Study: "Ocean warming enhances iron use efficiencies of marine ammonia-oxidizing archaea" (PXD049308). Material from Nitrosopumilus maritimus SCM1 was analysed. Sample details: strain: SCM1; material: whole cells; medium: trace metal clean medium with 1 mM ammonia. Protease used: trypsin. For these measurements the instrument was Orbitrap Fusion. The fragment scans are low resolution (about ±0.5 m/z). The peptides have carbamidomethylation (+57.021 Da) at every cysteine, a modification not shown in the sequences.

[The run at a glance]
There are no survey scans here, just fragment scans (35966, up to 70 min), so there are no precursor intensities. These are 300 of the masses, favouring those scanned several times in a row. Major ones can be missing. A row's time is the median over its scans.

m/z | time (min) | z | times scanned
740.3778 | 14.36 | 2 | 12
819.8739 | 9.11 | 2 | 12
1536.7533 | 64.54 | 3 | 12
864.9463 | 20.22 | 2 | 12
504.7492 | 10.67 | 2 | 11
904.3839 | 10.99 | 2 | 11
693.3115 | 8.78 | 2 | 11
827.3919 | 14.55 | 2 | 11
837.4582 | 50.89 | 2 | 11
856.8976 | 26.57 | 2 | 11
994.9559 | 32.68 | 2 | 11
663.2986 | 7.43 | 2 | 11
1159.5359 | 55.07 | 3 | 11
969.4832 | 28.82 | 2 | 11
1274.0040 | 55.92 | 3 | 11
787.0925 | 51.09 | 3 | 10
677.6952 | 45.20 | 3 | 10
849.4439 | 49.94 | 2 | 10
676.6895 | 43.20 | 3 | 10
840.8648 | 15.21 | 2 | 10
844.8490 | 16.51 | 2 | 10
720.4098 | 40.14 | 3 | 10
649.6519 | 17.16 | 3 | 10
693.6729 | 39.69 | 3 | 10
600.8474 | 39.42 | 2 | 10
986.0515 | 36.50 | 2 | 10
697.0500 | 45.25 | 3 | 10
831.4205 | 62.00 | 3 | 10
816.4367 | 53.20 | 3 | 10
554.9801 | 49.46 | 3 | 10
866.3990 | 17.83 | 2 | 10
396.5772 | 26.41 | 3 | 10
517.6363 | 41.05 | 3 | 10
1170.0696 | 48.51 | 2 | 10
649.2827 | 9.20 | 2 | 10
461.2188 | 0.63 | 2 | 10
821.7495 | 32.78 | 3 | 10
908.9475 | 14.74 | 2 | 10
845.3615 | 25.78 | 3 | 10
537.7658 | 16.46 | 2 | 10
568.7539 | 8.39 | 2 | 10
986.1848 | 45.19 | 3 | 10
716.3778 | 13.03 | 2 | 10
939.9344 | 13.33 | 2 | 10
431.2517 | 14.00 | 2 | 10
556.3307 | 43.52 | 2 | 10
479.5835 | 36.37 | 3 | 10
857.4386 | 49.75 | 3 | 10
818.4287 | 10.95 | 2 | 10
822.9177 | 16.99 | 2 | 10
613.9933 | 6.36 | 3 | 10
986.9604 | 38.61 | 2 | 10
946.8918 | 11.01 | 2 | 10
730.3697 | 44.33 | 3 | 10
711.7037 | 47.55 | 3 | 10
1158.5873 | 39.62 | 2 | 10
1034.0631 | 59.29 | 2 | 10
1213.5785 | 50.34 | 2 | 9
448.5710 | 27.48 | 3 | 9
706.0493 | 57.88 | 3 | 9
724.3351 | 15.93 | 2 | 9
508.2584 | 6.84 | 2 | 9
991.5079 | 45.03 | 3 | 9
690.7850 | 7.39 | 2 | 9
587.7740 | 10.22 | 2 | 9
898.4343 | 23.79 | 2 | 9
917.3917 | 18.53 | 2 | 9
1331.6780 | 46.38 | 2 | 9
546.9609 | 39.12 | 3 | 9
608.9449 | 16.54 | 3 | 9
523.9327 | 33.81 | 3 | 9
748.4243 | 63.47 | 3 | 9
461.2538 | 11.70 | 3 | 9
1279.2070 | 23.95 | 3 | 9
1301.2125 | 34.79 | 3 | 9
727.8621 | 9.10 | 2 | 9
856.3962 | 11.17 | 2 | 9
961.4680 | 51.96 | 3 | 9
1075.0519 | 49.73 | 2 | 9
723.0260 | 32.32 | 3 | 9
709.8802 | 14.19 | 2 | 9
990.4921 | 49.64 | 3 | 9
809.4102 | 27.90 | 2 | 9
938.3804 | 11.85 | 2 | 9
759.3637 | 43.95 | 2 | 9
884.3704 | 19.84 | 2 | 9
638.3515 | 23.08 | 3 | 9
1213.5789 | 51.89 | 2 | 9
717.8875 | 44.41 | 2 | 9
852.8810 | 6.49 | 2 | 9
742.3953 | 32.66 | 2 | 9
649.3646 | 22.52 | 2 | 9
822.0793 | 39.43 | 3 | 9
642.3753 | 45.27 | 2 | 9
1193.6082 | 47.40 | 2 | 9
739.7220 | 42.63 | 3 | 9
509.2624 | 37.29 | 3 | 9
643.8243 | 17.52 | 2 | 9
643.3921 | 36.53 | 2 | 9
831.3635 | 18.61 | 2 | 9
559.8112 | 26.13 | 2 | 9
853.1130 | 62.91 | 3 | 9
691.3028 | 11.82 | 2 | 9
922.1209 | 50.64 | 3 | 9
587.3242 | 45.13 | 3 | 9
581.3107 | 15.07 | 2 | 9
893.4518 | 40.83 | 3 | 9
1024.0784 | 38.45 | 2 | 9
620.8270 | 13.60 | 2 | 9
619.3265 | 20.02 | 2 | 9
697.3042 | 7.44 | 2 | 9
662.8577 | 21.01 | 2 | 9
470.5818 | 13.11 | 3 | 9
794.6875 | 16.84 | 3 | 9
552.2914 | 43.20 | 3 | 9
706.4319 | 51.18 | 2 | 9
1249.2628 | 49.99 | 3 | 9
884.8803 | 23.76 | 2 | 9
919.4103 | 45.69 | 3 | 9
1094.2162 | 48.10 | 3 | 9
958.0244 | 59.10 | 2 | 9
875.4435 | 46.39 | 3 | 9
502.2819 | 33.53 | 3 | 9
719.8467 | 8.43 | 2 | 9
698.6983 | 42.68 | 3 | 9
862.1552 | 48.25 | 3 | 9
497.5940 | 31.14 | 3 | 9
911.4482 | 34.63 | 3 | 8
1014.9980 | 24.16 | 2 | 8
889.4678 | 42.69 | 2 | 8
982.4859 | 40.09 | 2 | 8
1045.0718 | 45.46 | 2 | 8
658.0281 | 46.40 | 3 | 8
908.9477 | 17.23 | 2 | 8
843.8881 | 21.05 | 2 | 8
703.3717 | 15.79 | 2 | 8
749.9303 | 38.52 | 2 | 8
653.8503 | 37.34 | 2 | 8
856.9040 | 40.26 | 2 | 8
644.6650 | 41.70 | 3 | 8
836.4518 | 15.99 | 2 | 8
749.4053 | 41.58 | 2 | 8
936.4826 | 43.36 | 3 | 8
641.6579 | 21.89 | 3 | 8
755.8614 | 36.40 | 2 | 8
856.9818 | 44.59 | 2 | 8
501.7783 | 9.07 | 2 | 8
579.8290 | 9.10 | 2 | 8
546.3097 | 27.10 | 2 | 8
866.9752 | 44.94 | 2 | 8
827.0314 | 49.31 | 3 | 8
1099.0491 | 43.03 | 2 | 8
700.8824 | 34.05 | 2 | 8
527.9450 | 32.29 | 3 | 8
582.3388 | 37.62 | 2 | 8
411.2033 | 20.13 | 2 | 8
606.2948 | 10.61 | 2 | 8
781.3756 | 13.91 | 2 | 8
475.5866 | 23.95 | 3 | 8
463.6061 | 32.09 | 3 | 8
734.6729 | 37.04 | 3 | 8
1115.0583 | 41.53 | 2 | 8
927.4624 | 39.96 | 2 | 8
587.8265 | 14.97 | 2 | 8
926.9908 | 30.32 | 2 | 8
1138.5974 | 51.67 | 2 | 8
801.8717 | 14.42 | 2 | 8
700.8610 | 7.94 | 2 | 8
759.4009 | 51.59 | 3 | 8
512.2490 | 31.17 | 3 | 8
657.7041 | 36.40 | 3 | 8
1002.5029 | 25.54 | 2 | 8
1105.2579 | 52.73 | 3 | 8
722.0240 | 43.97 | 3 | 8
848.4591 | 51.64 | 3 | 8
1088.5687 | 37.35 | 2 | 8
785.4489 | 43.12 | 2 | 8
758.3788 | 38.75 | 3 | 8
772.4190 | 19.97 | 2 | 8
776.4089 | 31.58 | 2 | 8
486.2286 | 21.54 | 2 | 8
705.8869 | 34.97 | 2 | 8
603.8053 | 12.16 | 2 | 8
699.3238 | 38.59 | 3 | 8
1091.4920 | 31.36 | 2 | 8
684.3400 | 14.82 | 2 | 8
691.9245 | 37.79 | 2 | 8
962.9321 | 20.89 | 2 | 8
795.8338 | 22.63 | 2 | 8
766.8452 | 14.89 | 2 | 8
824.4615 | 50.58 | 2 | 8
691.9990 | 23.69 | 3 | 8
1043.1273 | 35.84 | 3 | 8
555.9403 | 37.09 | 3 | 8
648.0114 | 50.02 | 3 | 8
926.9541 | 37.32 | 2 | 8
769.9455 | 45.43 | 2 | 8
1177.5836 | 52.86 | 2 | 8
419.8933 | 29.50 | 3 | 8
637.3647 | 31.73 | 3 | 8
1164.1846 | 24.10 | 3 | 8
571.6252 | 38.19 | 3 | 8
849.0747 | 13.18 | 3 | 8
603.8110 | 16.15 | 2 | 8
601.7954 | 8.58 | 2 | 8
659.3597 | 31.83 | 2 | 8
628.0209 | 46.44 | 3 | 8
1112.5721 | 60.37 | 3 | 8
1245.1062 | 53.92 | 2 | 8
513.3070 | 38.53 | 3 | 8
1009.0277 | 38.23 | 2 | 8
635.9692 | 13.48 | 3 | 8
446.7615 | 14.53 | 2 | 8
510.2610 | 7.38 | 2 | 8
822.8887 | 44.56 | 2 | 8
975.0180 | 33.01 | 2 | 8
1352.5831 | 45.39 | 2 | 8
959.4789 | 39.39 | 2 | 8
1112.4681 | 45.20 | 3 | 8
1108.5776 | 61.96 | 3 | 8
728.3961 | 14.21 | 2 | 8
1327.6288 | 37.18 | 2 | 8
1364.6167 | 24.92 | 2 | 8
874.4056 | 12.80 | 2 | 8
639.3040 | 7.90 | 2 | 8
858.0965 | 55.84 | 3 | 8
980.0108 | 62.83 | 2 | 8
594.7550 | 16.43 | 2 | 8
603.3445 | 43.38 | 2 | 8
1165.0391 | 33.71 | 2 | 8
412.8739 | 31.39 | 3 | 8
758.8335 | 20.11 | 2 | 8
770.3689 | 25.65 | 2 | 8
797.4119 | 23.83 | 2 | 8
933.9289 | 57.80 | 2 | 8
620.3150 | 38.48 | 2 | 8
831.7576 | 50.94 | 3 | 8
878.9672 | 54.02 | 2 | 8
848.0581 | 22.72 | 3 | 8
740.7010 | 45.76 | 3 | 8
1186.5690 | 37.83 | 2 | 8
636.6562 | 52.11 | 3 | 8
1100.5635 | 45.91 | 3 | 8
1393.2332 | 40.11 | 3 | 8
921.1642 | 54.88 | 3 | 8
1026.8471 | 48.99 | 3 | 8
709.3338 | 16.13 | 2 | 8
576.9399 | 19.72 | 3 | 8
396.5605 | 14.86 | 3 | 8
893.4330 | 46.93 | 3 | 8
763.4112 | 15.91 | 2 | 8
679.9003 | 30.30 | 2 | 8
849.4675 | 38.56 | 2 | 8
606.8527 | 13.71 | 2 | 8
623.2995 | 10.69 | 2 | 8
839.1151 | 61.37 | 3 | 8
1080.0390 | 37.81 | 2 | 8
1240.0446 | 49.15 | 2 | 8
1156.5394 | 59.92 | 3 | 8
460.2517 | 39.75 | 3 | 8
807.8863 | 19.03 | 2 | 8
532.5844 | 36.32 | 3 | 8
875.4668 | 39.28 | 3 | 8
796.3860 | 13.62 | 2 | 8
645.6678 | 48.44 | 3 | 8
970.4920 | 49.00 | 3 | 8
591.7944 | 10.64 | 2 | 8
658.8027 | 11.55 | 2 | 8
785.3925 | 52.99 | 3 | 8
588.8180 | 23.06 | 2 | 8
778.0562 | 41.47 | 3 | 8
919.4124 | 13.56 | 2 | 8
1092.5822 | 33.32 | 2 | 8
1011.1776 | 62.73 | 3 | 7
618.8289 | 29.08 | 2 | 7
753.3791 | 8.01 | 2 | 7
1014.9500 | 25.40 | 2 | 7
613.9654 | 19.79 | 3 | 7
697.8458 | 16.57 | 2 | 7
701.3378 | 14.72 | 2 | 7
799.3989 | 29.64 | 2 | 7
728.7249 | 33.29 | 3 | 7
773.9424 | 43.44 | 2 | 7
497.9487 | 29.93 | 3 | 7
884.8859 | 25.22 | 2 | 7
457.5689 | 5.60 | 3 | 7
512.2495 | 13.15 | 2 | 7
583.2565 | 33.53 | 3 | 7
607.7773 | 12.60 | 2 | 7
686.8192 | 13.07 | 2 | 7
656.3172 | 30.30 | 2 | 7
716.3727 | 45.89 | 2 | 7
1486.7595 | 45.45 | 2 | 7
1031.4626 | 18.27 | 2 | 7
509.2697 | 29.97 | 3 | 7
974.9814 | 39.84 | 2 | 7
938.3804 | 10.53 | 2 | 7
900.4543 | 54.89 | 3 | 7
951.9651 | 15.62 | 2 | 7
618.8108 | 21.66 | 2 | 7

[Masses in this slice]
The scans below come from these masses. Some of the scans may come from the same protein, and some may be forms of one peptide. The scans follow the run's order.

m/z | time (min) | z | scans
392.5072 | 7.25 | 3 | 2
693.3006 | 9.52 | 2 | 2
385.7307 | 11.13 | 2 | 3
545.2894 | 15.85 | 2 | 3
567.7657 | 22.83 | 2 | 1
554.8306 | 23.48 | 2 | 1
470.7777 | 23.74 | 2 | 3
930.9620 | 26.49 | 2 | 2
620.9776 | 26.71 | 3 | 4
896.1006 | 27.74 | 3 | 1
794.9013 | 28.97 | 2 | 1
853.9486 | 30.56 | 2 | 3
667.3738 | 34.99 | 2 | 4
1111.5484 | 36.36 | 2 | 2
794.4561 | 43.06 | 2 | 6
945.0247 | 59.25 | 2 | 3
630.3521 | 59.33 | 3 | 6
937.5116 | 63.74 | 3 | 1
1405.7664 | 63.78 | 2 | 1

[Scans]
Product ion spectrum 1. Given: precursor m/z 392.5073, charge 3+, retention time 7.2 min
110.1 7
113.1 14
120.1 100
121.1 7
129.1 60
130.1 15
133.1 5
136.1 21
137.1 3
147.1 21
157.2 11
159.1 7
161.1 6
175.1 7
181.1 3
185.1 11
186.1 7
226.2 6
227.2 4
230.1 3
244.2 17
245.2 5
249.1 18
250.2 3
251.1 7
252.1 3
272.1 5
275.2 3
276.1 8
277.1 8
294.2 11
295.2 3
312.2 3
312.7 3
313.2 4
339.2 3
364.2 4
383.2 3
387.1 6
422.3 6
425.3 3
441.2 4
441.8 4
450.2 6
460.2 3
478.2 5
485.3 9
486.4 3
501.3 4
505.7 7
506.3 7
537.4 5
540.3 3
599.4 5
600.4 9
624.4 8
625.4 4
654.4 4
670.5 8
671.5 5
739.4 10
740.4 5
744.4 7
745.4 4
Suggested sequence: FECDSDKFK [high]
From: Histidine kinase (Nmar_1247, A9A1G4)
What each peak is: y1 (147.1); y2 (294.2); y3 (422.3); y4 (537.4); y5 (624.4); y5++ (312.7); y6 (739.4); y7++ (450.2); y1-H2O (129.1); a2 (249.1); F immonium (120.1); y5 isotope (625.4); y6 isotope (740.4)

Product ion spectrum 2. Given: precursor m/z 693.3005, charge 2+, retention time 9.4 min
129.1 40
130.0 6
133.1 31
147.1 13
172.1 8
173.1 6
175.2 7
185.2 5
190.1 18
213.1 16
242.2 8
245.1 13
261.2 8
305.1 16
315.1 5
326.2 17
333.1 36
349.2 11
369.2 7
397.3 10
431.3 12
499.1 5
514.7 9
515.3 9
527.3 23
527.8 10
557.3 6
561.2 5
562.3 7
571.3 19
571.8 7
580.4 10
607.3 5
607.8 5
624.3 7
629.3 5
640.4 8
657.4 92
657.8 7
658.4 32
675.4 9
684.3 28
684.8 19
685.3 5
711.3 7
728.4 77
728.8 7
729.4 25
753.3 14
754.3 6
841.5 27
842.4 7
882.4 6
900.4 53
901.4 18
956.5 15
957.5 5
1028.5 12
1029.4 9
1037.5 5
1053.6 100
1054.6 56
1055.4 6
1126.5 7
Suggested sequence: EDIKFECDSDK [high]
From: Histidine kinase (Nmar_1247, A9A1G4)
What each peak is: y1 (147.1); y3 (349.2); y5 (624.3); y6 (753.3); y7 (900.4); y8 (1028.5); y8++ (514.7); y9++ (571.3); b2 (245.1); b8 (1037.5); y1-H2O (129.1); y5-NH3 (607.3); y7-H2O (882.4); prec-H2O++ (684.3); y6 isotope (754.3); y7 isotope (901.4); y8 isotope (1029.4)

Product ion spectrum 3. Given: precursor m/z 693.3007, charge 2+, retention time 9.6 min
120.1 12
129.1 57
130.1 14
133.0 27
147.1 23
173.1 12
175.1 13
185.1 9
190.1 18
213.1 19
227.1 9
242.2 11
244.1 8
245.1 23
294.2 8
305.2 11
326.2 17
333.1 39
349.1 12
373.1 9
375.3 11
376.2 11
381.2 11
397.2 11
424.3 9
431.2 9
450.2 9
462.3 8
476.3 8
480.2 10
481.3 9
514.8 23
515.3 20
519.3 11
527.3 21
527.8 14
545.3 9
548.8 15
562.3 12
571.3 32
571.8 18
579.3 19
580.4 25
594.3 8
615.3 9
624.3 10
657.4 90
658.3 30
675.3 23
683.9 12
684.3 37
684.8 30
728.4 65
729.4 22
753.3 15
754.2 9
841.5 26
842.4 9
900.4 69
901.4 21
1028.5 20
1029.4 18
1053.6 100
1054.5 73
The same precursor as scan 2 and at about the same time. Recurring here: that scan's y1, y3, y5, y6, y7, y8, y8++ and y9++.
Suggested sequence: EDIKFECDSDK [high]
From: Histidine kinase (Nmar_1247, A9A1G4)
What each peak is: y1 (147.1); y3 (349.1); y5 (624.3); y6 (753.3); y7 (900.4); y8 (1028.5); y8++ (514.8); y9++ (571.3); b2 (245.1); y1-H2O (129.1); y2-H2O (244.1); b2-H2O (227.1); b5-H2O (615.3); prec-H2O++ (684.3); F immonium (120.1); y7 isotope (901.4)

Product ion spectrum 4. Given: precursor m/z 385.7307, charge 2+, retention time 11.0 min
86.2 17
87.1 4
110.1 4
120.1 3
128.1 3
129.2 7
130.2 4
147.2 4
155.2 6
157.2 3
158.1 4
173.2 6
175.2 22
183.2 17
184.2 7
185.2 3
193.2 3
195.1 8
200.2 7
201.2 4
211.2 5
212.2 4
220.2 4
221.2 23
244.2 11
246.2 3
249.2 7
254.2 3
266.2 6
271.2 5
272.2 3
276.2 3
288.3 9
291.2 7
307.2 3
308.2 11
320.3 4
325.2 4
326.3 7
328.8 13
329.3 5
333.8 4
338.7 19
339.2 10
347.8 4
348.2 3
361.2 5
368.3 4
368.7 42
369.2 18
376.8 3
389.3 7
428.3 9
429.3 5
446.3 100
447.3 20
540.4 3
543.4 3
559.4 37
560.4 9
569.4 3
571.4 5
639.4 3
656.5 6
Suggested sequence: NPLGTIR [high]
From: Histidine kinase (Nmar_1247, A9A1G4)
What each peak is: y1 (175.2); y2 (288.3); y3 (389.3); y4 (446.3); y5 (559.4); y6 (656.5); y6++ (328.8); b3 (325.2); y1-H2O (157.2); y1-NH3 (158.1); y4-H2O (428.3); y6-NH3 (639.4); b2-NH3 (195.1); b3-H2O (307.2); b3-NH3 (308.2); L/I immonium (86.2); y4 isotope (447.3); y5 isotope (560.4)

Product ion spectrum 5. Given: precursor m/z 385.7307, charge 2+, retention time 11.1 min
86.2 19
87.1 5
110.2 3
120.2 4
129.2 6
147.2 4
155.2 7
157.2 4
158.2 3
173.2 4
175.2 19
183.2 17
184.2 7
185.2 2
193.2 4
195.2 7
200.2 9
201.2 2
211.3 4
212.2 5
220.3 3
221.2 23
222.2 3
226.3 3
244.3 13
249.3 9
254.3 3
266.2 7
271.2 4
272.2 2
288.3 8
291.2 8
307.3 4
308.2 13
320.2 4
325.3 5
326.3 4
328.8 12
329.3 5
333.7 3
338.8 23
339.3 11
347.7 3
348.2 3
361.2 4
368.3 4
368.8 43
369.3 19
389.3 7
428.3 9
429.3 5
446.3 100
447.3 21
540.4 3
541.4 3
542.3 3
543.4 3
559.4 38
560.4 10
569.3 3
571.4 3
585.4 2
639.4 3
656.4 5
Same precursor as scan 4 and at about the same time. Shared peaks include that scan's b3, y1, y2, y3, y4, y5, y6 and y6++.
Suggested sequence: NPLGTIR [high]
From: Histidine kinase (Nmar_1247, A9A1G4)
What each peak is: y1 (175.2); y2 (288.3); y3 (389.3); y4 (446.3); y5 (559.4); y6 (656.4); y6++ (328.8); b2 (212.2); b3 (325.3); y4-H2O (428.3); y5-NH3 (542.3); y6-NH3 (639.4); b2-NH3 (195.2); b3-H2O (307.3); b3-NH3 (308.2); L/I immonium (86.2); y4 isotope (447.3); y5 isotope (560.4)

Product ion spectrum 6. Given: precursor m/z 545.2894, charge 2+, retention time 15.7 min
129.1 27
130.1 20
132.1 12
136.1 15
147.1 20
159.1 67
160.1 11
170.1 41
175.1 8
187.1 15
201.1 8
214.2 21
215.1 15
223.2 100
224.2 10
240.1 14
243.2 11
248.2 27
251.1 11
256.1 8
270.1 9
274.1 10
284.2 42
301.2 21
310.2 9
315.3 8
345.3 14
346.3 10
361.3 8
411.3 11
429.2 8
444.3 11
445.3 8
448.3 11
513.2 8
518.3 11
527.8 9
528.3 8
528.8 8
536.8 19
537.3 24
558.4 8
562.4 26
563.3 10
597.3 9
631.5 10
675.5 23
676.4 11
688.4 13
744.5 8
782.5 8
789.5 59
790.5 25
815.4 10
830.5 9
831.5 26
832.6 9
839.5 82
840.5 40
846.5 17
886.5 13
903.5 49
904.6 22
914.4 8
Suggested sequence: WNNINSITK [high]
From: Histidine kinase (Nmar_1247, A9A1G4)
What each peak is: y1 (147.1); y2 (248.2); y3 (361.3); y4 (448.3); y5 (562.4); y6 (675.5); y7 (789.5); y8 (903.5); b2 (301.2); b4 (528.3); y1-H2O (129.1); y8-NH3 (886.5); b2-NH3 (284.2); y5 isotope (563.3); y6 isotope (676.4); y7 isotope (790.5); y8 isotope (904.6)

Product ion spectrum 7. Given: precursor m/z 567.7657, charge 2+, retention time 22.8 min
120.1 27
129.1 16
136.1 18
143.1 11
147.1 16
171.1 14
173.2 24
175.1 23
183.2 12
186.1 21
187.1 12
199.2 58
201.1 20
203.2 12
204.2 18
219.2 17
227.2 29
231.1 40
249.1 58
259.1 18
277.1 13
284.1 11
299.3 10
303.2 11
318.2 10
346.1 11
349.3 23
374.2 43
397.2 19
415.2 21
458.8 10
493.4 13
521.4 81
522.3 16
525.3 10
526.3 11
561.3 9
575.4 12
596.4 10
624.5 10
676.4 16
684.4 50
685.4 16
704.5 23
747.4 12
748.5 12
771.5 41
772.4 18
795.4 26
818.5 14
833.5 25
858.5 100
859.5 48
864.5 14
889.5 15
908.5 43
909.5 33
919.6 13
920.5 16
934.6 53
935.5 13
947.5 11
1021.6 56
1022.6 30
Suggested sequence: EFSSYFAQR [high]
From: Histidine kinase (Nmar_1247, A9A1G4)
What each peak is: y1 (175.1); y2 (303.2); y3 (374.2); y4 (521.4); y5 (684.4); y6 (771.5); y7 (858.5); b2 (277.1); b2-H2O (259.1); b3-H2O (346.1); a2 (249.1); F immonium (120.1); Y immonium (136.1); y4 isotope (522.3); y5 isotope (685.4); y6 isotope (772.4); y7 isotope (859.5)

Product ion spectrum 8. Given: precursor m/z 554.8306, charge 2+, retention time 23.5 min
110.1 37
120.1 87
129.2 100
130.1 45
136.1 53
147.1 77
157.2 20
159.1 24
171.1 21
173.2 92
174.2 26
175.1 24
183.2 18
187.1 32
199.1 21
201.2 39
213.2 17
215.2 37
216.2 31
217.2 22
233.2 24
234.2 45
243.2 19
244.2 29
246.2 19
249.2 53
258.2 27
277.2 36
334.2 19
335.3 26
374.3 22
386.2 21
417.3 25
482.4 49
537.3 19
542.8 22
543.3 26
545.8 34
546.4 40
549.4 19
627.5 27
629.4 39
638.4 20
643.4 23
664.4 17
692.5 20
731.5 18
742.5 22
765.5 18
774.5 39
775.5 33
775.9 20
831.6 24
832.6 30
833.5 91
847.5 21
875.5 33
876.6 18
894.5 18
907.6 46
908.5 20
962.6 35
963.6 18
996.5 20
Suggested sequence: IFRPLFTSK [high]
From: Histidine kinase (Nmar_1247, A9A1G4)
What each peak is: y1 (147.1); y2 (234.2); y3 (335.3); y4 (482.4); y6 (692.5); b3 (417.3); b5 (627.5); b6 (774.5); b7 (875.5); b8 (962.6); y1-H2O (129.2); b2-H2O (243.2); a2 (233.2); a7 (847.5); prec-H2O++ (545.8); F immonium (120.1); b7 isotope (876.6); b8 isotope (963.6)

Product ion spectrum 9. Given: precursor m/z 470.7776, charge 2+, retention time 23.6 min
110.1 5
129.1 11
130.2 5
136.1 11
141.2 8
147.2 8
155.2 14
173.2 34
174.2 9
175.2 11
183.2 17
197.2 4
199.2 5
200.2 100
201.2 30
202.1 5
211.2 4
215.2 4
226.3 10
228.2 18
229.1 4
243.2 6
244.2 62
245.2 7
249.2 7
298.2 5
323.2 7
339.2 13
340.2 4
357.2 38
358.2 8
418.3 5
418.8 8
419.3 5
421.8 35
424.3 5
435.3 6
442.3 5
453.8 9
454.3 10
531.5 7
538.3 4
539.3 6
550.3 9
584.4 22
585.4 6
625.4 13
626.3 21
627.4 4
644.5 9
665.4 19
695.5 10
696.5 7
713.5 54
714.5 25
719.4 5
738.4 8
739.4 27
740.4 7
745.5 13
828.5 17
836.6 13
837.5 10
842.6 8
Suggested sequence: NIELNIPK [high]
From: Histidine kinase (Nmar_1247, A9A1G4)
What each peak is: y1 (147.2); y2 (244.2); y5 (584.4); y6 (713.5); b2 (228.2); y1-H2O (129.1); y2-H2O (226.3); y4-NH3 (454.3); y6-H2O (695.5); b2-NH3 (211.2); b3-H2O (339.2); a2 (200.2); a4 (442.3); b3 or y3 (357.2); y5 isotope (585.4); y6 isotope (714.5)

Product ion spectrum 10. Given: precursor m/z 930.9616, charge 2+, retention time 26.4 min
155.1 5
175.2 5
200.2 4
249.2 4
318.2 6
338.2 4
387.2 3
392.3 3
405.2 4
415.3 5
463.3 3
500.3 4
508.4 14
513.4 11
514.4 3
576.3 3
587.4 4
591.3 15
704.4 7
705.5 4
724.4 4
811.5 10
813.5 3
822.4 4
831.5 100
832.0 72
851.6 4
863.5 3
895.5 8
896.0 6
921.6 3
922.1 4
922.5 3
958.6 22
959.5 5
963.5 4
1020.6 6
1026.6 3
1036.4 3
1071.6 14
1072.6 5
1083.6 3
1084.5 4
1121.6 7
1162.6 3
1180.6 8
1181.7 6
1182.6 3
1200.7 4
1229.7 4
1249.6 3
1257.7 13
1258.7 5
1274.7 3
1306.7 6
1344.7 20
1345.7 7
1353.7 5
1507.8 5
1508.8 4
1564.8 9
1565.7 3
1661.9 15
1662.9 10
Suggested sequence: AKPGYSGEIFSTDGIYR [high]
From: Histidine kinase (Nmar_1247, A9A1G4)
What each peak is: y1 (175.2); y2 (338.2); y4 (508.4); y6 (724.4); y7 (811.5); y8 (958.6); y9 (1071.6); y10 (1200.7); y11 (1257.7); y12 (1344.7); y13 (1507.8); y14 (1564.8); y15 (1661.9); y15++ (831.5); y16++ (895.5); b2 (200.2); b13 (1353.7); b5-NH3 (500.3); b6-NH3 (587.4); a6 (576.3); prec-H2O++ (922.1); y8 isotope (959.5); y9 isotope (1072.6); y11 isotope (1258.7); y12 isotope (1345.7); y13 isotope (1508.8); y14 isotope (1565.7); y15 isotope (1662.9)

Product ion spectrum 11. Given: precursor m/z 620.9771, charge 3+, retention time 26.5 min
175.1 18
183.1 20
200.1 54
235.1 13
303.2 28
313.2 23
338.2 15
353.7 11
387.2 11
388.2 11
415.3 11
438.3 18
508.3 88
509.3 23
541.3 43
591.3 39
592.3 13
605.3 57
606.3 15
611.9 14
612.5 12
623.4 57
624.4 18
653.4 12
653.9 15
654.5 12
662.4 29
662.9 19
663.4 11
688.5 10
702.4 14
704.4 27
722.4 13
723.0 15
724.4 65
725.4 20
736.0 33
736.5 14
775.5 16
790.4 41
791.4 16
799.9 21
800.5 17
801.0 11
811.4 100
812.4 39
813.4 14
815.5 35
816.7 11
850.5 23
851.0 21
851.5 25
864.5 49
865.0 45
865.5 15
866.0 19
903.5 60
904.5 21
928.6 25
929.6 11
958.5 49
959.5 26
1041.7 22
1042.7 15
Same neutral mass as scan 10, at another charge and at about the same time. Recurring here: scan 10's b2, y1, y2, y4, y6, y7 and y8.
Suggested sequence: AKPGYSGEIFSTDGIYR [high]
From: Histidine kinase (Nmar_1247, A9A1G4)
What each peak is: y1 (175.1); y2 (338.2); y4 (508.3); y5 (623.4); y6 (724.4); y7 (811.4); y8 (958.5); b2 (200.1); b8 (790.4); b9 (903.5); y5-H2O (605.3); b2-NH3 (183.1); y4 isotope (509.3); y5 isotope (624.4); y6 isotope (725.4); b8 isotope (791.4); y7 isotope (812.4); b9 isotope (904.5); y8 isotope (959.5)

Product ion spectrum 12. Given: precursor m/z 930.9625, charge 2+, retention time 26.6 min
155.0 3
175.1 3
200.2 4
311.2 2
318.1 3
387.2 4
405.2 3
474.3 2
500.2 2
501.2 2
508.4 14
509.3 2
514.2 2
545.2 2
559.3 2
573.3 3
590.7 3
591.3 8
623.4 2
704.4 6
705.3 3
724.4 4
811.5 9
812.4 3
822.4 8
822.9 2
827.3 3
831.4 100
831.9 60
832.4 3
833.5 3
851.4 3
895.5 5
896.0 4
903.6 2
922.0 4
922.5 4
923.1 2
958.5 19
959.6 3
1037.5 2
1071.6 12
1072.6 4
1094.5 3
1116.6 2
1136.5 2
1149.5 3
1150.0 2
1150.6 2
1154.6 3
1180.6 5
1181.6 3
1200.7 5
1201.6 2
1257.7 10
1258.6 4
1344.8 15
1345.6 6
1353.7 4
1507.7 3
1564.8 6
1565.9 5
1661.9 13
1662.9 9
The same neutral mass as scan 11, at another charge and at about the same time. Recurring here: scan 11's b2, b9, y1, y4, y5, y6, y7 and y8.
Suggested sequence: AKPGYSGEIFSTDGIYR [high]
From: Histidine kinase (Nmar_1247, A9A1G4)
What each peak is: y1 (175.1); y4 (508.4); y5 (623.4); y6 (724.4); y7 (811.5); y8 (958.5); y9 (1071.6); y10 (1200.7); y11 (1257.7); y12 (1344.8); y13 (1507.7); y14 (1564.8); y15 (1661.9); y15++ (831.4); y16++ (895.5); b2 (200.2); b9 (903.6); b13 (1353.7); b5-NH3 (500.2); prec-H2O++ (922.0); y4 isotope (509.3); y7 isotope (812.4); y8 isotope (959.6); y9 isotope (1072.6); y10 isotope (1201.6); y11 isotope (1258.6); y12 isotope (1345.6); y14 isotope (1565.9); y15 isotope (1662.9)

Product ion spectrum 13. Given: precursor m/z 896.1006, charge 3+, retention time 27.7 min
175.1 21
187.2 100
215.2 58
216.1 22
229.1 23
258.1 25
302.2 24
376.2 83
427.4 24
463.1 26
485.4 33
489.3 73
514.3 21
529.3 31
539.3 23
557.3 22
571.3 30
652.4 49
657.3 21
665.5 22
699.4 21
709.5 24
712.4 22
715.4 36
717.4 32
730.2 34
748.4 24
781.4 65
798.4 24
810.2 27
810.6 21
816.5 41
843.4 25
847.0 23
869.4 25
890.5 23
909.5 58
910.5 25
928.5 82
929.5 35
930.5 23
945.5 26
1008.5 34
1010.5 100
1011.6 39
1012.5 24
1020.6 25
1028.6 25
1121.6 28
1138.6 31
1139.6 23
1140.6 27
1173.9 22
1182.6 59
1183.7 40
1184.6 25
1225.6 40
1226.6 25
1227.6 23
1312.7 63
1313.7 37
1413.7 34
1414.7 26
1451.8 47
Suggested sequence: TISESAQVQESLTSSQTQEYLSNR [high]
From: Histidine kinase (Nmar_1247, A9A1G4)
What each peak is: y1 (175.1); y3 (376.2); y4 (489.3); y5 (652.4); y6 (781.4); y7 (909.5); y8 (1010.5); y9 (1138.6); y10 (1225.6); y11 (1312.7); y12 (1413.7); b2 (215.2); b3 (302.2); b7 (717.4); b8 (816.5); y9-NH3 (1121.6); b6-H2O (571.3); b7-H2O (699.4); a2 (187.2); b8-H2O or y14-H2O++ (798.4); prec-H2O+++ (890.5); y7 isotope (910.5); y8 isotope (1011.6); y9 isotope (1139.6); y10 isotope (1226.6); y11 isotope (1313.7); y12 isotope (1414.7)

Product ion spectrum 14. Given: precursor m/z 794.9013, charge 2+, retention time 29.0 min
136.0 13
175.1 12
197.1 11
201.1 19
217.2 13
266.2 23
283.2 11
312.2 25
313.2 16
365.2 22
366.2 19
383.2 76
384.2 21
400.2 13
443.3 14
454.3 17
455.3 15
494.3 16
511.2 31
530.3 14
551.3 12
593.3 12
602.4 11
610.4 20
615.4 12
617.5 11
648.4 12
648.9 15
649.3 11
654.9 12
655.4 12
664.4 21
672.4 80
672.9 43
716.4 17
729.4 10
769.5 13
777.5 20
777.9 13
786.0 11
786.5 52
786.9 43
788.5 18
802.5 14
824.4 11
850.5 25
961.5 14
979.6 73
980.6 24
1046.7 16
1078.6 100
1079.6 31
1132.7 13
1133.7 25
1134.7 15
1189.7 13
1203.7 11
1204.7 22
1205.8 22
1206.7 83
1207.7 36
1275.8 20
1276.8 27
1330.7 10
Suggested sequence: MNHQVESVLNYVR [high]
From: Histidine kinase (Nmar_1247, A9A1G4)
What each peak is: y1 (175.1); y4 (551.3); y5 (664.4); y7 (850.5); y8 (979.6); y9 (1078.6); y10 (1206.7); y11++ (672.4); y12++ (729.4); b3 (383.2); b4 (511.2); b5 (610.4); y10-NH3 (1189.7); b3-H2O (365.2); b4-NH3 (494.3); b5-NH3 (593.3); prec-H2O++ (786.0); Y immonium (136.0); b3 isotope (384.2); y8 isotope (980.6); y9 isotope (1079.6); y10 isotope (1207.7)

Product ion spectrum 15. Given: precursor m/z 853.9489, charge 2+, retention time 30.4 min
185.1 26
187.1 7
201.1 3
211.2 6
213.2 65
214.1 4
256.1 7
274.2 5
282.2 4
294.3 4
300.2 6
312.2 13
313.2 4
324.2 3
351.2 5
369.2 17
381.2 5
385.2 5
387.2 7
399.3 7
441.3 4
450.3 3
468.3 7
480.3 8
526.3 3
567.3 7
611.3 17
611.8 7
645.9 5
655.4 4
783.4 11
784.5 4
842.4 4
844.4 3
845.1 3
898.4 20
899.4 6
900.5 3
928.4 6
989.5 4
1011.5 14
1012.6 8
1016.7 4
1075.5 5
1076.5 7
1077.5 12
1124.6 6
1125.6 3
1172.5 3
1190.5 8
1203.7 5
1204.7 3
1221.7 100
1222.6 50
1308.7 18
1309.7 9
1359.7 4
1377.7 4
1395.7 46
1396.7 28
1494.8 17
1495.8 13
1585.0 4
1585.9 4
Suggested sequence: VLVSSPIIDSESGEFK [high]
From: Histidine kinase (Nmar_1247, A9A1G4)
What each peak is: y4 (480.3); y5 (567.3); y7 (783.4); y8 (898.4); y9 (1011.5); y10 (1124.6); y11 (1221.7); y11++ (611.3); y12 (1308.7); y13 (1395.7); y14 (1494.8); b2 (213.2); b3 (312.2); b4 (399.3); y11-H2O (1203.7); y12-H2O++ (645.9); y13-H2O (1377.7); b4-H2O (381.2); b5-H2O (468.3); a2 (185.1); y7 isotope (784.5); y8 isotope (899.4); y9 isotope (1012.6); y10 isotope (1125.6); y11 isotope (1222.6); y12 isotope (1309.7); y13 isotope (1396.7); y14 isotope (1495.8)

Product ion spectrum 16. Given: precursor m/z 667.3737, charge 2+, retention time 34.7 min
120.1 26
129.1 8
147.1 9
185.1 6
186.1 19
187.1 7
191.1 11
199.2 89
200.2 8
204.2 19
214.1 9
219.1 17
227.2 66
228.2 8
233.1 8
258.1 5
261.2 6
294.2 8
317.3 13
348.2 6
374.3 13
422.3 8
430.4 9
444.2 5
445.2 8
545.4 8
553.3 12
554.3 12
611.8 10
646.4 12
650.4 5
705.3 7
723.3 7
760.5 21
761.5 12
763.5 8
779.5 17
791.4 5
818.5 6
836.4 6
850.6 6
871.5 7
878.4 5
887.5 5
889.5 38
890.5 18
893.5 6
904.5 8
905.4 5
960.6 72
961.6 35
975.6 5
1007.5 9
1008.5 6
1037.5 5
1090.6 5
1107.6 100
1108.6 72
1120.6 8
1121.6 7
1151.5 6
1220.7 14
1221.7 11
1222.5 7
Suggested sequence: ILFAENTDLLGK [high]
From: Histidine kinase (Nmar_1247, A9A1G4)
What each peak is: y1 (147.1); y2 (204.2); y3 (317.3); y4 (430.4); y5 (545.4); y6 (646.4); y7 (760.5); y8 (889.5); y9 (960.6); y10 (1107.6); y11 (1220.7); b2 (227.2); b3 (374.3); b8 (904.5); y1-H2O (129.1); y2-H2O (186.1); y8-H2O (871.5); y10-NH3 (1090.6); b8-NH3 (887.5); a2 (199.2); F immonium (120.1); y7 isotope (761.5); y8 isotope (890.5); b8 isotope (905.4); y9 isotope (961.6); y10 isotope (1108.6); y11 isotope (1221.7)

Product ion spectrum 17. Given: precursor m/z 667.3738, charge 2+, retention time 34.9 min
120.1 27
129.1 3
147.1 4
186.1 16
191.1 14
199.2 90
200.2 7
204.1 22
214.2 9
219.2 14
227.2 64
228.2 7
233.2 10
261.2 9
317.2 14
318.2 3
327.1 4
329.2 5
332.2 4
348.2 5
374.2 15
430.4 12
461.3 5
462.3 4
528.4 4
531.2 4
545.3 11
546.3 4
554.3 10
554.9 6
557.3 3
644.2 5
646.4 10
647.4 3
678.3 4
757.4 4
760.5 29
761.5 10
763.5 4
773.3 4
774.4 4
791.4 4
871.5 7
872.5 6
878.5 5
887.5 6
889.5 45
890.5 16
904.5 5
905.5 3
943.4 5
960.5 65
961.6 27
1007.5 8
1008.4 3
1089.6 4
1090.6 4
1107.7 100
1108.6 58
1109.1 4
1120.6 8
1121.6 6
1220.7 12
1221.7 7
The same precursor as scan 16 and at about the same time. Shared peaks include that scan's y4, y5, y6, y7, y8, y9, y10 and y11.
Suggested sequence: ILFAENTDLLGK [high]
From: Histidine kinase (Nmar_1247, A9A1G4)
What each peak is: y1 (147.1); y2 (204.1); y3 (317.2); y4 (430.4); y5 (545.3); y6 (646.4); y7 (760.5); y8 (889.5); y9 (960.5); y10 (1107.7); y10++ (554.3); y11 (1220.7); b2 (227.2); b3 (374.2); b8 (904.5); y1-H2O (129.1); y2-H2O (186.1); y5-NH3 (528.4); y8-H2O (871.5); y9-NH3 (943.4); y10-H2O (1089.6); y10-NH3 (1090.6); b8-NH3 (887.5); a2 (199.2); F immonium (120.1); y6 isotope (647.4); y7 isotope (761.5); y8 isotope (890.5); b8 isotope (905.5); y9 isotope (961.6); y10 isotope (1108.6); y11 isotope (1221.7)

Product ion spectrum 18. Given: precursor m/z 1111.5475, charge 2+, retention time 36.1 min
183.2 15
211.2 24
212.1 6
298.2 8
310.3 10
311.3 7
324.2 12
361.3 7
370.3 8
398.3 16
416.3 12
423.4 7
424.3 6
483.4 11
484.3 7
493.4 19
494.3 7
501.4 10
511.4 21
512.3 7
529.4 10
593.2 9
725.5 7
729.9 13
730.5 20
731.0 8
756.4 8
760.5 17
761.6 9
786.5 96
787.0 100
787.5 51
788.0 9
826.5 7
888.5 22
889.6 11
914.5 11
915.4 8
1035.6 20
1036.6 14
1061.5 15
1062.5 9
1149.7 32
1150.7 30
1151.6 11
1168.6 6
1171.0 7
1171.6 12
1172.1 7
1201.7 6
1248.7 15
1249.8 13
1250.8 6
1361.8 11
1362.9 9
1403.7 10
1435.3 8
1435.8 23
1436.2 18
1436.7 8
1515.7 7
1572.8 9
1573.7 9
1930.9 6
Suggested sequence: EITISFENSGPNITEENISK [low]
From: Histidine kinase (Nmar_1247, A9A1G4), if the peptide is right
What each peak is: y11 (1201.7); b10-NH3 (1061.5); b10-NH3 isotope (1062.5)

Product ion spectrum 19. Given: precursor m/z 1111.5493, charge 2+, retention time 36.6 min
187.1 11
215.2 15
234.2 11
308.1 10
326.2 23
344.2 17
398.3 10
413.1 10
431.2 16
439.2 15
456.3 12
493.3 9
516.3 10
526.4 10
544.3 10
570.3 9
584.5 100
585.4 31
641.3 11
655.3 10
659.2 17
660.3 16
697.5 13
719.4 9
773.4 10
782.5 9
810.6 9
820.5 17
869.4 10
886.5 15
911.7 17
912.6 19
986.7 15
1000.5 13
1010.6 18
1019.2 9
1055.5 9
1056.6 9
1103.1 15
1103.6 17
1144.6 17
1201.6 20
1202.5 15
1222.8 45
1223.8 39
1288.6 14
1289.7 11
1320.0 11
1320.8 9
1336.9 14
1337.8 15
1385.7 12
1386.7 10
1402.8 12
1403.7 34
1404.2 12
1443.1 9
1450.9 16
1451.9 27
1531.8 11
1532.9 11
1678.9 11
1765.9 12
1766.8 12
Suggested sequence: EITISFENSGPNITEENISK [high]
From: Histidine kinase (Nmar_1247, A9A1G4)
What each peak is: y2 (234.2); y6 (719.4); y10 (1144.6); y11 (1201.6); y12 (1288.6); y14 (1531.8); y15 (1678.9); y16 (1765.9); b3 (344.2); b5 (544.3); b12 (1289.7); b3-H2O (326.2); b5-H2O (526.4); a2 (215.2); a5 (516.3); y7 or b7 (820.5); b13-NH3 or y13-NH3 (1385.7); y13 or b13 (1402.8); y11 isotope (1202.5); y14 isotope (1532.9); y16 isotope (1766.8)

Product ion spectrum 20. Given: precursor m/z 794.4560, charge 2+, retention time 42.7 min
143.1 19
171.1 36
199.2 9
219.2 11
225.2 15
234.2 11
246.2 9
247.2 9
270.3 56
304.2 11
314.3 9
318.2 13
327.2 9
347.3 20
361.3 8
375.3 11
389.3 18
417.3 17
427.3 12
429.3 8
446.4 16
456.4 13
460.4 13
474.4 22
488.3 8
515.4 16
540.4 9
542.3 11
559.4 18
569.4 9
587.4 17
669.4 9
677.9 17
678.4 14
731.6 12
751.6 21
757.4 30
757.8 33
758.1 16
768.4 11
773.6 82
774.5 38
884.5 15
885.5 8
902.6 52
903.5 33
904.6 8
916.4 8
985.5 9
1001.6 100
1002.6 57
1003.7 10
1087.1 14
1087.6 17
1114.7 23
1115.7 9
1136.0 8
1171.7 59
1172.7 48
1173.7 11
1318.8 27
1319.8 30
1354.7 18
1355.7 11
Suggested sequence: GIVFGIVEPSEIISK [high]
From: Histidine kinase (Nmar_1247, A9A1G4)
What each peak is: y2 (234.2); y3 (347.3); y4 (460.4); y7 (773.6); y8 (902.6); y9 (1001.6); y10 (1114.7); y11 (1171.7); y12 (1318.8); b2 (171.1); b3 (270.3); b4 (417.3); b5 (474.4); b6 (587.4); b13 (1354.7); y8-H2O (884.5); b5-H2O (456.4); b6-H2O (569.4); a2 (143.1); a4 (389.3); a5 (446.4); a6 (559.4); y7 isotope (774.5); y8 isotope (903.5); y9 isotope (1002.6); y10 isotope (1115.7); y11 isotope (1172.7); b13 isotope (1355.7)

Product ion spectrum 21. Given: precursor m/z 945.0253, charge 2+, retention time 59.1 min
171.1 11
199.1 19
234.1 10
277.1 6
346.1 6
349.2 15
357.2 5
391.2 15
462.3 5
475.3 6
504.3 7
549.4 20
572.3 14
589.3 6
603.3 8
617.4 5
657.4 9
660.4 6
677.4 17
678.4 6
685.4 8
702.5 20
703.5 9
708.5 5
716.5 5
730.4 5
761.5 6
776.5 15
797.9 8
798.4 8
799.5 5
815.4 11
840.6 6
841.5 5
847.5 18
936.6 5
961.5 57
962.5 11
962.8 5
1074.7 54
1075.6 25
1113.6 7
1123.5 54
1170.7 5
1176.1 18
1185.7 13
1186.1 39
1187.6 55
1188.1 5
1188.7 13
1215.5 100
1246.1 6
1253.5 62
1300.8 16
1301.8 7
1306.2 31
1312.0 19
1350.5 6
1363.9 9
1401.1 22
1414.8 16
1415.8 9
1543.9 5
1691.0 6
Suggested sequence: VVFENLLLNAVQSIDSK [high]
From: Histidine kinase (Nmar_1247, A9A1G4)
What each peak is: y2 (234.1); y3 (349.2); y4 (462.3); y5 (549.4); y6 (677.4); y7 (776.5); y8 (847.5); y9 (961.5); y10 (1074.7); y11 (1187.6); y12 (1300.8); y13 (1414.8); y14 (1543.9); y15 (1691.0); b2 (199.1); b3 (346.1); b4 (475.3); b5 (589.3); b6 (702.5); b7 (815.4); b10 (1113.6); y6-NH3 (660.4); y11-NH3 (1170.7); b5-NH3 (572.3); b6-NH3 (685.4); b7-NH3 (798.4); a2 (171.1); y6 isotope (678.4); b6 isotope (703.5); b7-NH3 isotope (799.5); y9 isotope (962.5); y10 isotope (1075.6); y12 isotope (1301.8); y13 isotope (1415.8)

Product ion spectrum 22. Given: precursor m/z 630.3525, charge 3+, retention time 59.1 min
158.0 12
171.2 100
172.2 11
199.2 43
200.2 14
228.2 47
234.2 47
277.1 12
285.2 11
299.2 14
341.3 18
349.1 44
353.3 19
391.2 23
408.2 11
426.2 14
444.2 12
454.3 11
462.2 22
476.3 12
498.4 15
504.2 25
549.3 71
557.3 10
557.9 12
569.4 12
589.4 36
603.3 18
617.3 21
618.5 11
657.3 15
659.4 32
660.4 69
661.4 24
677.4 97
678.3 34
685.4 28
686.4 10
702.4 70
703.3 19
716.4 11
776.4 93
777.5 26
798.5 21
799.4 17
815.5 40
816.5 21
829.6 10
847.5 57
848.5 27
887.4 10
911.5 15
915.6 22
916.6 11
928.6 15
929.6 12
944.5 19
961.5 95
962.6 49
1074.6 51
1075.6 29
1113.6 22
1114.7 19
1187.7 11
Same neutral mass as scan 21, at another charge and at about the same time. Shared peaks include scan 21's y4, y5, y6, y7, y8, y9, y10 and y11.
Suggested sequence: VVFENLLLNAVQSIDSK [high]
From: Histidine kinase (Nmar_1247, A9A1G4)
What each peak is: y2 (234.2); y3 (349.1); y4 (462.2); y5 (549.3); y6 (677.4); y7 (776.4); y8 (847.5); y9 (961.5); y10 (1074.6); y11 (1187.7); b2 (199.2); b5 (589.4); b6 (702.4); b7 (815.5); b8 (928.6); b10 (1113.6); b10++ (557.3); y6-H2O (659.4); y6-NH3 (660.4); y9-NH3 (944.5); b6-NH3 (685.4); b7-NH3 (798.5); a2 (171.2); y6-NH3 isotope (661.4); y6 isotope (678.3); b6-NH3 isotope (686.4); b6 isotope (703.3); y7 isotope (777.5); b7 isotope (816.5); y8 isotope (848.5); y9 isotope (962.6); y10 isotope (1075.6); b10 isotope (1114.7)

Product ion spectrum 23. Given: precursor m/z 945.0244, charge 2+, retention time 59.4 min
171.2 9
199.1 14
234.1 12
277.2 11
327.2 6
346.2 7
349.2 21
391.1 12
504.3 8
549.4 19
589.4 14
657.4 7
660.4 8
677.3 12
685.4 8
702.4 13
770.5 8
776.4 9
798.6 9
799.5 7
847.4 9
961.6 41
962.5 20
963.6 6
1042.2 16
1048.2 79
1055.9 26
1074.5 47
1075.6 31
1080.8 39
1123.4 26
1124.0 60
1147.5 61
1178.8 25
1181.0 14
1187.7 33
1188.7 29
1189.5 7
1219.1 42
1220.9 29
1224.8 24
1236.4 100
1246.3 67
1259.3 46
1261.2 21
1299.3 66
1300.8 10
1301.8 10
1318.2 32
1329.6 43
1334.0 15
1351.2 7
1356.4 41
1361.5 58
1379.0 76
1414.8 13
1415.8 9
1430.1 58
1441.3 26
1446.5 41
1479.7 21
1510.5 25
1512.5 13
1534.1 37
Same neutral mass as scan 22, at another charge and at about the same time. The peaks in common include scan 22's y3, y5, y6, y7, y8, y9, y10 and y11.
Suggested sequence: VVFENLLLNAVQSIDSK [fairly high]
From: Histidine kinase (Nmar_1247, A9A1G4)
What each peak is: y2 (234.1); y3 (349.2); y5 (549.4); y6 (677.3); y7 (776.4); y8 (847.4); y9 (961.6); y10 (1074.5); y11 (1187.7); y12 (1300.8); y13 (1414.8); b2 (199.1); b3 (346.2); b5 (589.4); b6 (702.4); y6-NH3 (660.4); b6-NH3 (685.4); b7-NH3 (798.6); a2 (171.2); y9 isotope (962.5); y10 isotope (1075.6); y11 isotope (1188.7); y12 isotope (1301.8); y13 isotope (1415.8)

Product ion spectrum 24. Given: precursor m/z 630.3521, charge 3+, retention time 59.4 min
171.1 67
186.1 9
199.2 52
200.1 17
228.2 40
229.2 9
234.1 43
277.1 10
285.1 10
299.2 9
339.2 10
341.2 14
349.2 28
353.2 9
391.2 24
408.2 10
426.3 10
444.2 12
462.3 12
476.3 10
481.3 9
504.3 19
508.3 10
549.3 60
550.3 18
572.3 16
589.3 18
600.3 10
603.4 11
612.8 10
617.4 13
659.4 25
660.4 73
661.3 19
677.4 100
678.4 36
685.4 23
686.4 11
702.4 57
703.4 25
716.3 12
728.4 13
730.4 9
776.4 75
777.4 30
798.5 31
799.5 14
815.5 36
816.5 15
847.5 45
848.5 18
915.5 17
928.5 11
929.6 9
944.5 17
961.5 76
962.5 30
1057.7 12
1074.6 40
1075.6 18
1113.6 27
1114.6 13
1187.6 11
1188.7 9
The same neutral mass as scan 23, at another charge and at about the same time. The peaks in common include that scan's y3, y5, y6, y7, y8, y9, y10 and y11.
Suggested sequence: VVFENLLLNAVQSIDSK [high]
From: Histidine kinase (Nmar_1247, A9A1G4)
What each peak is: y2 (234.1); y3 (349.2); y4 (462.3); y5 (549.3); y6 (677.4); y6++ (339.2); y7 (776.4); y8 (847.5); y9 (961.5); y9++ (481.3); y10 (1074.6); y11 (1187.6); b2 (199.2); b5 (589.3); b6 (702.4); b7 (815.5); b8 (928.5); b10 (1113.6); y6-H2O (659.4); b5-NH3 (572.3); b6-NH3 (685.4); a2 (171.1); y5 isotope (550.3); y6 isotope (678.4); b6-NH3 isotope (686.4); b6 isotope (703.4); y7 isotope (777.4); b7 isotope (816.5); y8 isotope (848.5); y9 isotope (962.5); y10 isotope (1075.6); b10 isotope (1114.6); y11 isotope (1188.7)

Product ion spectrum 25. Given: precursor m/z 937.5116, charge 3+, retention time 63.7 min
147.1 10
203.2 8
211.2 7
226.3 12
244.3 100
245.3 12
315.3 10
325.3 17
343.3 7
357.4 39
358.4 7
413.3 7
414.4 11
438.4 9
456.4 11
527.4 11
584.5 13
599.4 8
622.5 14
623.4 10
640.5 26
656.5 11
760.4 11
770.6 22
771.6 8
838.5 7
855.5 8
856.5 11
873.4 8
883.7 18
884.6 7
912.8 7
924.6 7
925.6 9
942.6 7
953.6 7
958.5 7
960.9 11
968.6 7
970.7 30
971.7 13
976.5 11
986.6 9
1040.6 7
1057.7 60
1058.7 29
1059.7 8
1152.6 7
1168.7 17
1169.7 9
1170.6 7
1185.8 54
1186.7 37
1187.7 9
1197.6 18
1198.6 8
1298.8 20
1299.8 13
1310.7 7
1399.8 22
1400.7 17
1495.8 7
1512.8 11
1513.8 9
Suggested sequence: TTPLNLSENSLNDLIQSSINSLVIPK [high]
From: Histidine kinase (Nmar_1247, A9A1G4)
What each peak is: y1 (147.1); y2 (244.3); y3 (357.4); y4 (456.4); y6 (656.5); y7 (770.6); y8 (883.7); y9 (970.7); y10 (1057.7); y11 (1185.8); y12 (1298.8); b2 (203.2); b4 (413.3); b5 (527.4); b6 (640.5); b8 (856.5); b13 (1399.8); b14 (1512.8); y2-H2O (226.3); y4-H2O (438.4); y11-NH3 (1168.7); b6-H2O (622.5); b8-H2O (838.5); b9-NH3 (953.6); b11-H2O (1152.6); b14-NH3 (1495.8); a9 (942.6); y3 isotope (358.4); y7 isotope (771.6); y8 isotope (884.6); y9 isotope (971.7); y10 isotope (1058.7); y11-NH3 isotope (1169.7); y11 isotope (1186.7); y12 isotope (1299.8); b13 isotope (1400.7); b14 isotope (1513.8)

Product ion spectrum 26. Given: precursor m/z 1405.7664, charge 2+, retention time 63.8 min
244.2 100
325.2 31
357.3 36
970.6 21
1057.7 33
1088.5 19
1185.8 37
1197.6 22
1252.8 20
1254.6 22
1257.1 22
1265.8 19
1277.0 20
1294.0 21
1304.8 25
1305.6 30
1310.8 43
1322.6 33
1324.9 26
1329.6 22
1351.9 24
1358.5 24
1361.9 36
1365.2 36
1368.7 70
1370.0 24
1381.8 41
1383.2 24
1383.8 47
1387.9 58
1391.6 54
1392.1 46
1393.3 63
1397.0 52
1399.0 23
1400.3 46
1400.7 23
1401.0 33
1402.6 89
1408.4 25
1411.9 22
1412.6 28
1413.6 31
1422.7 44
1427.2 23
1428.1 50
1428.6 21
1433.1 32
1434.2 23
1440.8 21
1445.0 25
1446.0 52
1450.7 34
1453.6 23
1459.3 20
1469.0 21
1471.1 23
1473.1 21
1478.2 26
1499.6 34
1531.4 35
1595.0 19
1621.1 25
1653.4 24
The same neutral mass as scan 25, at another charge and at about the same time. The peaks in common include scan 25's y2, y3, y10 and y11.
Suggested sequence: TTPLNLSENSLNDLIQSSINSLVIPK [fairly high]
From: Histidine kinase (Nmar_1247, A9A1G4)
What each peak is: y2 (244.2); y3 (357.3); y10 (1057.7); y11 (1185.8); y13 (1411.9); y24++ (1304.8); y9 or b9 (970.6); prec-H2O++ (1397.0)

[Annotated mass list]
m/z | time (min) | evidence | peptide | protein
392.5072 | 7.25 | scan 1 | FECDSDKFK | Histidine kinase (A9A1G4)
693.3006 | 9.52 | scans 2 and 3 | EDIKFECDSDK | Histidine kinase (A9A1G4)
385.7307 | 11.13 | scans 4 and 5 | NPLGTIR | Histidine kinase (A9A1G4)
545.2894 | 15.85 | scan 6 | WNNINSITK | Histidine kinase (A9A1G4)
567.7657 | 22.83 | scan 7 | EFSSYFAQR | Histidine kinase (A9A1G4)
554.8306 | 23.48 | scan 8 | IFRPLFTSK | Histidine kinase (A9A1G4)
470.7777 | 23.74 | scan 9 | NIELNIPK | Histidine kinase (A9A1G4)
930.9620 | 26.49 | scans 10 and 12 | AKPGYSGEIFSTDGIYR | Histidine kinase (A9A1G4)
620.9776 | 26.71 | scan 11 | AKPGYSGEIFSTDGIYR | Histidine kinase (A9A1G4)
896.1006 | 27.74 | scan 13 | TISESAQVQESLTSSQTQEYLSNR | Histidine kinase (A9A1G4)
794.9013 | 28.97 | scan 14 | MNHQVESVLNYVR | Histidine kinase (A9A1G4)
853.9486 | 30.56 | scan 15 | VLVSSPIIDSESGEFK | Histidine kinase (A9A1G4)
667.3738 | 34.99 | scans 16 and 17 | ILFAENTDLLGK | Histidine kinase (A9A1G4)
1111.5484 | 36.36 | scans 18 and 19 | EITISFENSGPNITEENISK | Histidine kinase (A9A1G4)
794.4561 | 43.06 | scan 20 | GIVFGIVEPSEIISK | Histidine kinase (A9A1G4)
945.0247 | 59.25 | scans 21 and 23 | VVFENLLLNAVQSIDSK | Histidine kinase (A9A1G4)
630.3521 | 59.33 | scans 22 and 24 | VVFENLLLNAVQSIDSK | Histidine kinase (A9A1G4)
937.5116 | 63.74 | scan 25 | TTPLNLSENSLNDLIQSSINSLVIPK | Histidine kinase (A9A1G4)
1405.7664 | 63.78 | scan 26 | TTPLNLSENSLNDLIQSSINSLVIPK | Histidine kinase (A9A1G4)

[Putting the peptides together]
- Scans 1, 2, 3, 4, 5, 6, 7, 8, 9, 10, 11, 12, 13, 14, 15, 16, 17, 19, 20, 21, 22, 23, 24, 25 and 26: 16 peptides of Histidine kinase (Nmar_1247, A9A1G4). These scans cover residues 71-103, 143-190, 211-231, 348-354, 385-461 and 475-503 of its 546 residues. Scan 18 may belong here too.